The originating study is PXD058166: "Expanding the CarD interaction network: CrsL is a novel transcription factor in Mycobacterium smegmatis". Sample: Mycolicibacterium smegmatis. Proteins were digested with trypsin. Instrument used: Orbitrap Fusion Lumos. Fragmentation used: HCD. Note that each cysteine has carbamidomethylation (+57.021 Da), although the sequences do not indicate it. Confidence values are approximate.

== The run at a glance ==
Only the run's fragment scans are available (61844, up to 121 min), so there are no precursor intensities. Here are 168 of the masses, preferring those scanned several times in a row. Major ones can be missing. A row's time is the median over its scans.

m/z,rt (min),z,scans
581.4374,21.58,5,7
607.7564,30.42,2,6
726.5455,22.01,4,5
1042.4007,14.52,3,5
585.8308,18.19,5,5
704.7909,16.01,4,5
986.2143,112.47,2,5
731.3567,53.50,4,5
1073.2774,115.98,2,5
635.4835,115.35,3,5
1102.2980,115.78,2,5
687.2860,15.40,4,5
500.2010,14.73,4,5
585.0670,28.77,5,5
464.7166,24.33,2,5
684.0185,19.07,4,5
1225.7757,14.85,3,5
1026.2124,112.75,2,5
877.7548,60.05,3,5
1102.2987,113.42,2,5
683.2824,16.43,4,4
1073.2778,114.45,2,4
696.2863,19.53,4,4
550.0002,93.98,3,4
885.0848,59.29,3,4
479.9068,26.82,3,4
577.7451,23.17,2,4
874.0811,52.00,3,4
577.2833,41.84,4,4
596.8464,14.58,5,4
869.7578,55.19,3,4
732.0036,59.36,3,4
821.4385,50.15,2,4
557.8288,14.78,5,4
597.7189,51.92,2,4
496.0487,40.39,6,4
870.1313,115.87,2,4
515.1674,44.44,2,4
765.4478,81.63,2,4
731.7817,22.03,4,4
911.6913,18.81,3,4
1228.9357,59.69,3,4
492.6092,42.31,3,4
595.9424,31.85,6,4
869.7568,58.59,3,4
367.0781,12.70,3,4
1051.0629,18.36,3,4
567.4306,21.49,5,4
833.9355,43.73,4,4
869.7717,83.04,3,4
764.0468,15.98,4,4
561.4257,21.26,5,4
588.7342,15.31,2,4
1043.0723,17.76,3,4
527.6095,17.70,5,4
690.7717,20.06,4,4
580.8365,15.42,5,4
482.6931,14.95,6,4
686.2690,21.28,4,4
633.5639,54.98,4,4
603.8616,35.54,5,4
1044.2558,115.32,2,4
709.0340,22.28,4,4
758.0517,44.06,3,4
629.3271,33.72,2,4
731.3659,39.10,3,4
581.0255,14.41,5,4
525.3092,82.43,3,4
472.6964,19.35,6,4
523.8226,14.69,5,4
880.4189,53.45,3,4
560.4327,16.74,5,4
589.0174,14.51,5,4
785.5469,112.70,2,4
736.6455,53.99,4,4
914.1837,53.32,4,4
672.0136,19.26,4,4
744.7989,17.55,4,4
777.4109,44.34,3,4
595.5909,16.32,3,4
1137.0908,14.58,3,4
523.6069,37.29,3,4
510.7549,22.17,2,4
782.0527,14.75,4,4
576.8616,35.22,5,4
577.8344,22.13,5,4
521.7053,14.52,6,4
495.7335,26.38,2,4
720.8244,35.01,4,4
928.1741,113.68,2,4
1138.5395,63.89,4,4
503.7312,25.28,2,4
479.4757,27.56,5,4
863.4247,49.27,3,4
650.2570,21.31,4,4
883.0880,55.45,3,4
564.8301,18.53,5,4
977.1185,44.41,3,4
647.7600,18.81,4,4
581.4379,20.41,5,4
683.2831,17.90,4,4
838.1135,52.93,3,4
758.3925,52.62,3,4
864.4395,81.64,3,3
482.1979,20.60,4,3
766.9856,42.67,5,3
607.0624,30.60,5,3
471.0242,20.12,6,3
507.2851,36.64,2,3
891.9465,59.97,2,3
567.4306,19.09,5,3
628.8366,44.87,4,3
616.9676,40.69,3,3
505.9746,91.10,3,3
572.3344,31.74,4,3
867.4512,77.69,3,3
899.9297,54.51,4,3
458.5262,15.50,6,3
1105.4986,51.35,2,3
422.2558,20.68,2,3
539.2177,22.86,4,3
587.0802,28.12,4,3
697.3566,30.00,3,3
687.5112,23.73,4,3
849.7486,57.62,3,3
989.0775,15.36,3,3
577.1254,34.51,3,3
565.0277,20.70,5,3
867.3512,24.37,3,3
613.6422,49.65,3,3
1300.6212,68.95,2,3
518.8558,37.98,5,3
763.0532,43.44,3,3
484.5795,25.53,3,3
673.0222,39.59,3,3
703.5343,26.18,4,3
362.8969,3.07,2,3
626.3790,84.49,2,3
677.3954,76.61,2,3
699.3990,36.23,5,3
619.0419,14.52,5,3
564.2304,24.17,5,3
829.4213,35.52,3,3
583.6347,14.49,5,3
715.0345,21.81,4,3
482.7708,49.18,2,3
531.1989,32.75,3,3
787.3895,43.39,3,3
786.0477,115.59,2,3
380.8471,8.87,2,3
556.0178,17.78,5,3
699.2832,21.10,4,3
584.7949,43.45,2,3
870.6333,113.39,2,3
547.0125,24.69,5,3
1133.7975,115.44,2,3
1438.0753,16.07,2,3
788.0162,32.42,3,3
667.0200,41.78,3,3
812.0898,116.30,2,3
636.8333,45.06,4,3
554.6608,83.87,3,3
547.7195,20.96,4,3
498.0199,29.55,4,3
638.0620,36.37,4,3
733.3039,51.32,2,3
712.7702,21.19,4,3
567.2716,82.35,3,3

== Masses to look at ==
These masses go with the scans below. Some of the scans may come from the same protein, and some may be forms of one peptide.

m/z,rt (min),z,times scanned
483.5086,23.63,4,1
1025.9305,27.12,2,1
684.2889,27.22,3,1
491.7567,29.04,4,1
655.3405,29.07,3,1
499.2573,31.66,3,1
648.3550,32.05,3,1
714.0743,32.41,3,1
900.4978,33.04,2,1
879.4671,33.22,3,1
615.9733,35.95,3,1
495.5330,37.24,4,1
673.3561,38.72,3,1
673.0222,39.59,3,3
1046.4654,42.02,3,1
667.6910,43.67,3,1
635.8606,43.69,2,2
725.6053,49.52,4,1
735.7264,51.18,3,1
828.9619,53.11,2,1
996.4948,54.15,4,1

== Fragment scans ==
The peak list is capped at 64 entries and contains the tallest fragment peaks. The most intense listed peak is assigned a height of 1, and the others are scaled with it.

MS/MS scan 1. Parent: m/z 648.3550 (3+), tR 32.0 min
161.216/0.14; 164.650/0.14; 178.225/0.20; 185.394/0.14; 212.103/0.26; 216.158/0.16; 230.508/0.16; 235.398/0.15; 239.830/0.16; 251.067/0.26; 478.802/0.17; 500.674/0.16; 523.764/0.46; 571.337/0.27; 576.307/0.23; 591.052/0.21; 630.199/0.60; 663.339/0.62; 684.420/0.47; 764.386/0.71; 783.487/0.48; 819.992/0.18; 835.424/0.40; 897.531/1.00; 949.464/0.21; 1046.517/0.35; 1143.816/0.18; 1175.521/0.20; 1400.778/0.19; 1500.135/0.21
ID: MRAVLIVNPNATSTTAAGR, 0.99
Source protein: Diacylglycerol kinase catalytic region (MSMEI_1879, I7G5B6)
Peak annotations:
mz,ion
576.307,y6
663.339,y7
764.386,y8
835.424,y9
949.464,y10
1046.517,y11
523.764,y11²⁺
571.337,b5
684.420,b6
783.487,b7
897.531,b8
212.103,internal-NP

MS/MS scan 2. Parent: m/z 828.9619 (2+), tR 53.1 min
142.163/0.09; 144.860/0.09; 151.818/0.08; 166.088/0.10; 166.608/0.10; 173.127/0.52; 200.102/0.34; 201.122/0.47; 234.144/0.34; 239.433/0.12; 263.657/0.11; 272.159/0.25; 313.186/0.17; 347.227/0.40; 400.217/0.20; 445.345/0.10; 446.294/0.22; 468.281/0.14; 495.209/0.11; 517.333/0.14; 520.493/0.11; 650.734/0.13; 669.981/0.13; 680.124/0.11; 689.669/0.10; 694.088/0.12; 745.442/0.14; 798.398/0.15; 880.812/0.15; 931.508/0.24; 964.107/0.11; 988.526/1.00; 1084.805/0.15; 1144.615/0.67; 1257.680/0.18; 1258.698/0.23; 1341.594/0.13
ID: SLAQLGVGADDIAVISK, 0.99
Source protein: Fatty acid synthase (MSMEI_4637, I7GCU8)
Peak annotations:
mz,ion
234.144,y2
347.227,y3
446.294,y4
517.333,y5
745.442,y7
931.508,y9
988.526,y10
1144.615,y12
201.122,b2
272.159,b3
400.217,b4
173.127,a2
200.102,internal-AQ
313.186,internal-LAQ

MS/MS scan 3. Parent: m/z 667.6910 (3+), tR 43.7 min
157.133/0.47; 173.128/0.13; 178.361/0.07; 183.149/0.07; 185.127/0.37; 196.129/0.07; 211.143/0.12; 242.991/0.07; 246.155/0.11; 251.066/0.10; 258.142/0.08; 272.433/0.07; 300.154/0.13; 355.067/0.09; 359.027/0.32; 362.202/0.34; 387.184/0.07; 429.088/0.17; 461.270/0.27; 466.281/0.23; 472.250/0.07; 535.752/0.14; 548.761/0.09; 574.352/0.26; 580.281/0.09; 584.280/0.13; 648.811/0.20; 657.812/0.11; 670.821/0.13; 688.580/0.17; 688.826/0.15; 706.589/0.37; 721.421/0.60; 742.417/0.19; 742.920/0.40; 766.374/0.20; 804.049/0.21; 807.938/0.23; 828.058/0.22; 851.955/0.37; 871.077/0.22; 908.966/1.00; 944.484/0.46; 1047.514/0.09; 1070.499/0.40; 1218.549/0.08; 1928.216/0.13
ID: IADSMGRAPGNPLFIVSQK, 0.99
Source protein: Fatty acid synthase (MSMEI_4637, I7GCU8)
Peak annotations:
mz,ion
362.202,y3
461.270,y4
574.352,y5
721.421,y6
466.281,y8²⁺
742.417,y14²⁺
807.938,y15²⁺
908.966,y17²⁺
944.484,y18²⁺
185.127,b2
300.154,b3
387.184,b4
1070.499,b11
535.752,b11²⁺
584.280,b12²⁺
258.142,y2-NH3
157.133,a2
183.149,internal-PL-CO
211.143,internal-PL
472.250,internal-NPLF

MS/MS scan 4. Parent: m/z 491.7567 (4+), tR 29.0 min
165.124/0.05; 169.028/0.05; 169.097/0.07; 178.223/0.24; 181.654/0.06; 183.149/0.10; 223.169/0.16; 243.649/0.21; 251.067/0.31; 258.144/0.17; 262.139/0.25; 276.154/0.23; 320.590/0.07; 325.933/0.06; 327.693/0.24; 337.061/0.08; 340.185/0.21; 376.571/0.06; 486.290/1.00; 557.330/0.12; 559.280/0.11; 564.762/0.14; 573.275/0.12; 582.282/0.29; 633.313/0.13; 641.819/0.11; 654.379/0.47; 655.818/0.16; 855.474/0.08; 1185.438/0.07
ID: EFKCRVNSAAFPAPIEK, 0.90
Peak annotations:
mz,ion
276.154,y2
486.290,y4
243.649,y4²⁺
557.330,y5
654.379,y6
327.693,y6²⁺
582.282,b10²⁺
655.818,b11²⁺
258.144,y2-H2O
573.275,b10-H2O²⁺
169.097,internal-PA
340.185,internal-PIE

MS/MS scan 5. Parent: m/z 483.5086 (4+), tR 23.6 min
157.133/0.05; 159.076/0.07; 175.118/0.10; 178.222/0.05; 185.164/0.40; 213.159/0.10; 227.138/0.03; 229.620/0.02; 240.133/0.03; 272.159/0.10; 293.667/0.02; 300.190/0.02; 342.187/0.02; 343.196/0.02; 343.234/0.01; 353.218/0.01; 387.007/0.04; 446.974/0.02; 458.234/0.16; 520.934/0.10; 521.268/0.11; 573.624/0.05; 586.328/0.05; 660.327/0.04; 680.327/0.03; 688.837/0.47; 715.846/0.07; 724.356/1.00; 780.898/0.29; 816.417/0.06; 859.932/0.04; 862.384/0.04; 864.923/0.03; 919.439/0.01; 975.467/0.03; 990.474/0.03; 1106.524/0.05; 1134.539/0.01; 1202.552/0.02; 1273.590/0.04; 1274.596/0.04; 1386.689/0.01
ID: LVSAIAGGRPMYEKPADR, 0.99
Source protein: Fatty acid synthase (MSMEI_4637, I7GCU8)
Peak annotations:
mz,ion
175.118,y1
458.234,y4
229.620,y4²⁺
586.328,y5
293.667,y5²⁺
1106.524,y9
660.327,y11²⁺
688.837,y12²⁺
724.356,y13²⁺
780.898,y14²⁺
520.934,y14³⁺
816.417,y15²⁺
859.932,y16²⁺
573.624,y16³⁺
213.159,b2
300.190,b3
680.327,y12-NH3²⁺
715.846,y13-NH3²⁺
353.218,b4-H2O
185.164,a2
159.076,internal-SA
272.159,internal-SAI
342.187,internal-AGGR
343.196,internal-SAIA
521.268,y14³⁺ isotope

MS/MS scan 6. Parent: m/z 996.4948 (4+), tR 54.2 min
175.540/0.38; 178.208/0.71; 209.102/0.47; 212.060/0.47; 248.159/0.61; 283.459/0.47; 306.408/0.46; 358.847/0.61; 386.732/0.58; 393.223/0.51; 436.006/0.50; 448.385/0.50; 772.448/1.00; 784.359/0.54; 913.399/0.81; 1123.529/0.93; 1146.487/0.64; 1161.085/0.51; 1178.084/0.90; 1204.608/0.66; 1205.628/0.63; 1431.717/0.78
ID: HAAIEFDEPIPSATALHLPLDDPQEAPDGYPIKADTK, 0.60
Source protein: LGFP repeat protein (MSMEG_2739, A0QVY4), if the peptide is right
Peak annotations:
mz,ion
248.159,y2
772.448,y7
386.732,y7²⁺
1204.608,y11
209.102,b2
393.223,b4
784.359,b7
913.399,b8
1123.529,b10

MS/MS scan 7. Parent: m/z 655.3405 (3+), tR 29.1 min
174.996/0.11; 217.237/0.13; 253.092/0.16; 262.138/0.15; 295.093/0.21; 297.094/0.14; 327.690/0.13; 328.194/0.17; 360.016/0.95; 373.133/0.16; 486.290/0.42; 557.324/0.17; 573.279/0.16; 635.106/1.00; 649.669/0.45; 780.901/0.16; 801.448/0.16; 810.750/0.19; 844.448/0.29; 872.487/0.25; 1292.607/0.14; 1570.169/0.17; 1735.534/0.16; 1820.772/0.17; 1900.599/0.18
The same neutral mass as scan 4, in a different charge state and at about the same time. Shared peaks include that scan's y4, y5 and y6²⁺.
ID: EFKCRVNSAAFPAPIEK, 0.90
Peak annotations:
mz,ion
486.290,y4
557.324,y5
327.690,y6²⁺
801.448,y7
872.487,y8
844.448,y15²⁺
573.279,b10-H2O²⁺
1292.607,b11-H2O
649.669,p-NH3³⁺

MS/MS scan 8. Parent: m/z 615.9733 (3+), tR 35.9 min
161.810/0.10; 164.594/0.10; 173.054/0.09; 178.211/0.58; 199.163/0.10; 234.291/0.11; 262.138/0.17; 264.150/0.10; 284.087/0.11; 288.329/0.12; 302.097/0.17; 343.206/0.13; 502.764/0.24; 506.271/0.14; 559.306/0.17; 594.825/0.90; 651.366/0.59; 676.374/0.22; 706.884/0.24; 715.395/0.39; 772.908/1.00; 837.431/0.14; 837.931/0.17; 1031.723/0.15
ID: DGEDQIALRGDAVYAPR, 0.99
Source protein: Polyketide synthase (pks, Q3L885)
Peak annotations:
mz,ion
343.206,y3
506.271,y4
676.374,y6
502.764,y9²⁺
559.306,y10²⁺
594.825,y11²⁺
651.366,y12²⁺
715.395,y13²⁺
772.908,y14²⁺
837.431,y15²⁺
173.054,b2
302.097,b3
706.884,y13-NH3²⁺
284.087,b3-H2O
837.931,y15²⁺ isotope

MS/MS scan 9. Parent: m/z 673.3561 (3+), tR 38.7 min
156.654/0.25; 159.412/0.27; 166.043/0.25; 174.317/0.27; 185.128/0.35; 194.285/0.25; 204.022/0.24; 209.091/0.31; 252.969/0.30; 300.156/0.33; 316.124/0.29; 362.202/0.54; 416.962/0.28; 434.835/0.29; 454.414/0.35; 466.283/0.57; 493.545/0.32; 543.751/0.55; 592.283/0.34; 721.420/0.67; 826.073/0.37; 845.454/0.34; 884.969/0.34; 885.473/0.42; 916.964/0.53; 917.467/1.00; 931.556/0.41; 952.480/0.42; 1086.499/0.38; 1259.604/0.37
ID: IADSM(+15.99)GRAPGNPLFIVSQK with an M+1 precursor, 0.65 or IADSMGRAP(+15.99)GNPLFIVSQK with an M+1 precursor, 0.25
Positional isomers that this scan does not fully resolve.
Source protein: Fatty acid synthase (MSMEI_4637, I7GCU8)
Peak annotations, assuming the first:
mz,ion
362.202,y3
721.420,y6
931.556,y8
466.283,y8²⁺
916.964,y17²⁺
952.480,y18²⁺
185.128,b2
300.156,b3
1086.499,b11
543.751,b11²⁺
592.283,b12²⁺
884.969,y17-CH4SO²⁺
885.473,y17-CH4SO²⁺ isotope
917.467,y17²⁺ isotope

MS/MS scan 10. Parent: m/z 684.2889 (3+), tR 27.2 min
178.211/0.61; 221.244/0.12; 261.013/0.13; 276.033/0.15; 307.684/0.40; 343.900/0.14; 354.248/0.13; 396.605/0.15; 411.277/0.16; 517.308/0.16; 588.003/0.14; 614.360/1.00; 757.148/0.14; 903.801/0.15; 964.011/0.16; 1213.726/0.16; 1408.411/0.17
ID: EEMSGAADESDDEAPAGTIR, 0.60
Source protein: Fatty acid synthase (MSMEI_4637, I7GCU8), if the peptide is right
Peak annotations:
mz,ion
517.308,y5
614.360,y6
307.684,y6²⁺

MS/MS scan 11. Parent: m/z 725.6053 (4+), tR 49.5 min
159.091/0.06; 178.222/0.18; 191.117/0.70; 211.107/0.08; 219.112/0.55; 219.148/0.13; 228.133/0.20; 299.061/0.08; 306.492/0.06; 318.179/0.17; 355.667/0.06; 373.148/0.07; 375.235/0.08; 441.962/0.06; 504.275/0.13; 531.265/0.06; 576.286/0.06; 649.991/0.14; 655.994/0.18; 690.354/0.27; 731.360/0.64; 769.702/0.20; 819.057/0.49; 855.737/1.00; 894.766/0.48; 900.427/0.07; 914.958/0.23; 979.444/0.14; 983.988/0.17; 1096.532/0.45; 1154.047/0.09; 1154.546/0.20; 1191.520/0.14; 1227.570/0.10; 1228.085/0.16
ID: AFVQFDPEHTVARPLPDSSDWEVTR, 0.99
Source protein: Fatty acid synthase (MSMEI_4637, I7GCU8)
Peak annotations:
mz,ion
375.235,y3
504.275,y4
690.354,y5
979.444,y8
1191.520,y10
914.958,y16²⁺
655.994,y17³⁺
1096.532,y19²⁺
731.360,y19³⁺
1154.047,y20²⁺
769.702,y20³⁺
219.112,b2
318.179,b3
191.117,a2
228.133,internal-VQ
159.091,Imm-W
1154.546,y20²⁺ isotope

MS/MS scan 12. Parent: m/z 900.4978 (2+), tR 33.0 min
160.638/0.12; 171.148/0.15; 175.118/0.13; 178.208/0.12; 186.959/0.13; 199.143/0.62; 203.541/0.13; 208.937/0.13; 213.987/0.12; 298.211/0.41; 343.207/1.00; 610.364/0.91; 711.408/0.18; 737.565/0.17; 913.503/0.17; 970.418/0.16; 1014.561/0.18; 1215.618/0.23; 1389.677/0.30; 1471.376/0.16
ID: VVVLSSNSTTTTPAVPAR, 0.99
Source protein: 3-alpha-hydroxysteroid dehydrogenase (MSMEG_3704, A0QYL7)
Peak annotations:
mz,ion
175.118,y1
343.207,y3
610.364,y6
711.408,y7
913.503,y9
1014.561,y10
1215.618,y12
1389.677,y14
199.143,b2
298.211,b3
171.148,a2

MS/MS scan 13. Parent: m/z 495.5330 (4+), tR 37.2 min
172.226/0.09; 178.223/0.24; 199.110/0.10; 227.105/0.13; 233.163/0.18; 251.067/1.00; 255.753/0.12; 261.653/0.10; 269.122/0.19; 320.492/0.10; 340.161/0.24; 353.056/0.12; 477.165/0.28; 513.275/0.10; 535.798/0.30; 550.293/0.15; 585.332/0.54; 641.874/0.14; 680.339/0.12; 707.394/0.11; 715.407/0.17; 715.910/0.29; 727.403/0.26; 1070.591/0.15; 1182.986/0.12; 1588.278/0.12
ID: APGNPLFIVSQKTLTGHAK, 0.90
Source protein: Fatty acid synthase (MSMEI_4637, I7GCU8)
Peak annotations:
mz,ion
513.275,y5
727.403,y7
1070.591,y10
535.798,y10²⁺
585.332,y11²⁺
641.874,y12²⁺
715.407,y13²⁺
340.161,b4
550.293,b6
680.339,b7-NH3
269.122,internal-PGN
715.910,y13²⁺ isotope

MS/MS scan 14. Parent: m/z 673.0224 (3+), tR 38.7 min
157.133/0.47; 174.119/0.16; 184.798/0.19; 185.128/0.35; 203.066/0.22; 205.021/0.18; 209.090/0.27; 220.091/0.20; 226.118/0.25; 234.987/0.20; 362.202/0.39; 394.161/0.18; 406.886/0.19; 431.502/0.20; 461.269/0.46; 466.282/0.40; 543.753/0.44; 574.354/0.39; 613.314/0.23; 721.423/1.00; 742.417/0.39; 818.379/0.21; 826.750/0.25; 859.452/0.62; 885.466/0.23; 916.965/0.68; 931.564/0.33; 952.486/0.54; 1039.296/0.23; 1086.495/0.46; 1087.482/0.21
Against scan 3, this peptide measures about 15.99 Da heavier. Shared peaks include that scan's b2, y3, y4, y5, y6, y8²⁺ and y14²⁺. Moved by the same mass, divided by the ion's charge: that scan's b11 to 1086.495, b11²⁺ to 543.753, y17²⁺ to 916.965, y18²⁺ to 952.486.
ID: IADSM(+15.99)GRAPGNPLFIVSQK, 0.99
Source protein: Fatty acid synthase (MSMEI_4637, I7GCU8)
Peak annotations:
mz,ion
362.202,y3
461.269,y4
574.354,y5
721.423,y6
931.564,y8
466.282,y8²⁺
742.417,y14²⁺
859.452,y16²⁺
916.965,y17²⁺
952.486,y18²⁺
185.128,b2
818.379,b8
1086.495,b11
543.753,b11²⁺
157.133,a2
203.066,internal-DS
226.118,internal-APG

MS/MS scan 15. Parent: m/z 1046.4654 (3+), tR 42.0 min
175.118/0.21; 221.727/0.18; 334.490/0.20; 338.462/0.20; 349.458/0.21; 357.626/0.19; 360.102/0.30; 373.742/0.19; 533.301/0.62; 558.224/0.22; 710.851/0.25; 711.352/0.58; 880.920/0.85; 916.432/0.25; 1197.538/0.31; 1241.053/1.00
ID: DEDAAGVSDADPYAPGADTRADTLDDAVTSR, 0.60
Source protein: LGFP repeat protein (MSMEG_2739, A0QVY4), if the peptide is right
Peak annotations:
mz,ion
175.118,y1
533.301,y5
710.851,y13²⁺
880.920,y17²⁺
916.432,y18²⁺
360.102,b3

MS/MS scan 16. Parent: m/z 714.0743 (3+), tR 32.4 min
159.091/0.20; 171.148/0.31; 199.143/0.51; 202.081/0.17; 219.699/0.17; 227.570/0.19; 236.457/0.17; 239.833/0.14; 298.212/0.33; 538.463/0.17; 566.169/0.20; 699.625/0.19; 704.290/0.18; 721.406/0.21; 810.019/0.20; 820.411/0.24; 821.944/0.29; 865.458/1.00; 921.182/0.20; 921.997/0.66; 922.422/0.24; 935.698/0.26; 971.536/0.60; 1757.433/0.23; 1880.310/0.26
ID: VVVLSSNSTTTTPAVPARAIR, 0.90
Source protein: 3-alpha-hydroxysteroid dehydrogenase (MSMEG_3704, A0QYL7)
Peak annotations:
mz,ion
721.406,y14²⁺
821.944,y16²⁺
865.458,y17²⁺
921.997,y18²⁺
971.536,y19²⁺
199.143,b2
298.212,b3
171.148,a2
202.081,internal-SN

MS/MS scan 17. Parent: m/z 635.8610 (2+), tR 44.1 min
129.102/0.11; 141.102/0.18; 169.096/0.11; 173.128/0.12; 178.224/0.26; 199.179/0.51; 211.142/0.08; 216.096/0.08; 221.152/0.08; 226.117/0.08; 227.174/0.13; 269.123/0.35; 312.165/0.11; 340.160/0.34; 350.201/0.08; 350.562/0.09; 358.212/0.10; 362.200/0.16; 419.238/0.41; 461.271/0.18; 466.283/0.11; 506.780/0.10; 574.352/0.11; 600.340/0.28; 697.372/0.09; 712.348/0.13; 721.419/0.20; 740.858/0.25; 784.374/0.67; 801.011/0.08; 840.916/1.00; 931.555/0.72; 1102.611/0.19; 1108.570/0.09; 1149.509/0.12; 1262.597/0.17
Compared with scan 3, this peptide measures about 730.34 Da lighter. The peaks in common include scan 3's y3, y4, y5, y6 and y8²⁺. Moved by the same mass: scan 3's b11 to 340.160 (b4 here).
ID: APGNPLFIVSQK, 0.99
Source protein: Fatty acid synthase (MSMEI_4637, I7GCU8)
Peak annotations:
mz,ion
362.200,y3
461.271,y4
574.352,y5
721.419,y6
931.555,y8
466.283,y8²⁺
1102.611,y10
600.340,y11²⁺
169.096,b2
226.117,b3
340.160,b4
129.102,y1-H2O
141.102,a2
312.165,a4
269.123,internal-PGN
358.212,internal-PLF

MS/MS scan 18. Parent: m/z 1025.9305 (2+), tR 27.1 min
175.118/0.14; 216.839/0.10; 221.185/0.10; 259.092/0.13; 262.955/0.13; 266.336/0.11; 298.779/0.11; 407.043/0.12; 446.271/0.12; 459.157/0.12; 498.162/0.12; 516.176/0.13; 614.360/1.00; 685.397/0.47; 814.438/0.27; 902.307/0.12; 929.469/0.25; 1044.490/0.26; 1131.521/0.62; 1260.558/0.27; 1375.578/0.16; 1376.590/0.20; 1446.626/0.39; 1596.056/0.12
ID: EEMSGAADESDDEAPAGTIR, 0.99
Source protein: Fatty acid synthase (MSMEI_4637, I7GCU8)
Peak annotations:
mz,ion
175.118,y1
446.271,y4
614.360,y6
685.397,y7
814.438,y8
929.469,y9
1044.490,y10
1131.521,y11
1260.558,y12
1375.578,y13
1446.626,y14
259.092,b2
459.157,b4-H2O
516.176,b5-H2O
902.307,b9-H2O
1376.590,y13 isotope

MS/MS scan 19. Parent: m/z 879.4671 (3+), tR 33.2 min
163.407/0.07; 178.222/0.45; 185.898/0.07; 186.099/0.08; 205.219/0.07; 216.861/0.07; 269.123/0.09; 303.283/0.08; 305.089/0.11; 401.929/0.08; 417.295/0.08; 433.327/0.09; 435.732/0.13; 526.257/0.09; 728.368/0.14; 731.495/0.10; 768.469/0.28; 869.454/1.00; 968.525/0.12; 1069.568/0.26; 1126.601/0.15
ID: AVIRGSAINQDGASGGLTVPNGVAQQR, 0.60
Source protein: Polyketide synthase (pks, Q3L885), if the peptide is right
Peak annotations:
mz,ion
869.454,y8
968.525,y9
1069.568,y10
768.469,b8
269.123,internal-PNG

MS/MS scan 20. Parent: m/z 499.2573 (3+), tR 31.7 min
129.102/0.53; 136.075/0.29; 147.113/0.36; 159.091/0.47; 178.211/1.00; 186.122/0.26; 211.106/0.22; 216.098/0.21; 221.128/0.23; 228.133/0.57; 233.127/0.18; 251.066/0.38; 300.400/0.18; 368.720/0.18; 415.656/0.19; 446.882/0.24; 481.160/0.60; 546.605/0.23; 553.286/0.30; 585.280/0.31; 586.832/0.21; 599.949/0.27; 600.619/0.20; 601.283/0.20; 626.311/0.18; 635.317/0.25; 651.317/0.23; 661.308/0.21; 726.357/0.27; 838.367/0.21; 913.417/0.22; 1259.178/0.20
ID: no confident match

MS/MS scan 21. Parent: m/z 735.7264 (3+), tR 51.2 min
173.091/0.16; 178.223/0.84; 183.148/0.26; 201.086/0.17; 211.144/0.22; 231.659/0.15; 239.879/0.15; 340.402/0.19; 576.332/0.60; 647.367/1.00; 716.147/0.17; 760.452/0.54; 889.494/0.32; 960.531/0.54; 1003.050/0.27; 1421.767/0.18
ID: EAPLTVDKEYVAELAVTASAK, 0.90
Source protein: Decaprenylphosphoryl-2-keto-beta-D-erythro-pentose reductase (dprE2, A0R610)
Peak annotations:
mz,ion
576.332,y6
647.367,y7
760.452,y8
889.494,y9
960.531,y10
1003.050,y19²⁺
201.086,b2
173.091,a2
183.148,internal-PL-CO
211.144,internal-PL

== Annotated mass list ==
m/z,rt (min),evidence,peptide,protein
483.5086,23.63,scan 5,LVSAIAGGRPMYEKPADR,Fatty acid synthase (I7GCU8)
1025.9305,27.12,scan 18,EEMSGAADESDDEAPAGTIR,Fatty acid synthase (I7GCU8)
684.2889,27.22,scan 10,EEMSGAADESDDEAPAGTIR (uncertain),"Fatty acid synthase (I7GCU8), if the peptide is right"
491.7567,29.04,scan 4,EFKCRVNSAAFPAPIEK,-
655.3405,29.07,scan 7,EFKCRVNSAAFPAPIEK,-
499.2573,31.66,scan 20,unassigned,-
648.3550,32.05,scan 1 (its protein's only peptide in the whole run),MRAVLIVNPNATSTTAAGR,Diacylglycerol kinase catalytic region (I7G5B6) (rests on one peptide)
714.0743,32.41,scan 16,VVVLSSNSTTTTPAVPARAIR,3-alpha-hydroxysteroid dehydrogenase (A0QYL7)
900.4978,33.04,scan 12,VVVLSSNSTTTTPAVPAR,3-alpha-hydroxysteroid dehydrogenase (A0QYL7)
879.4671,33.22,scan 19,AVIRGSAINQDGASGGLTVPNGVAQQR (uncertain),"pks, if the peptide is right"
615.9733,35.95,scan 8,DGEDQIALRGDAVYAPR,pks
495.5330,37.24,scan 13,APGNPLFIVSQKTLTGHAK,Fatty acid synthase (I7GCU8)
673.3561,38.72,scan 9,IADSM(+15.99)GRAPGNPLFIVSQK with an M+1 precursor (site uncertain),Fatty acid synthase (I7GCU8)
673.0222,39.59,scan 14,IADSM(+15.99)GRAPGNPLFIVSQK,Fatty acid synthase (I7GCU8)
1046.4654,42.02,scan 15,DEDAAGVSDADPYAPGADTRADTLDDAVTSR (uncertain),"LGFP repeat protein (A0QVY4), if the peptide is right"
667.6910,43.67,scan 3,IADSMGRAPGNPLFIVSQK,Fatty acid synthase (I7GCU8)
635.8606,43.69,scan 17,APGNPLFIVSQK,Fatty acid synthase (I7GCU8)
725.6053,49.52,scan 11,AFVQFDPEHTVARPLPDSSDWEVTR,Fatty acid synthase (I7GCU8)
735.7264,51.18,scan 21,EAPLTVDKEYVAELAVTASAK,dprE2
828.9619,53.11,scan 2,SLAQLGVGADDIAVISK,Fatty acid synthase (I7GCU8)
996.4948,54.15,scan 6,HAAIEFDEPIPSATALHLPLDDPQEAPDGYPIKADTK (uncertain),"LGFP repeat protein (A0QVY4), if the peptide is right"

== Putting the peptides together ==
- Scans 2, 3, 5, 9, 11, 13, 14, 17 and 18: 7 peptides of Fatty acid synthase (MSMEI_4637, I7GCU8). These scans cover residues 2414-2433, 2579-2603, 2875-2891, 2910-2935 and 3041-3058 of its 3089 residues. Scan 10 may belong here too.
- Scans 12 and 16: 2 peptides of 3-alpha-hydroxysteroid dehydrogenase (MSMEG_3704, A0QYL7). These scans cover residues 128-148 of its 300 residues.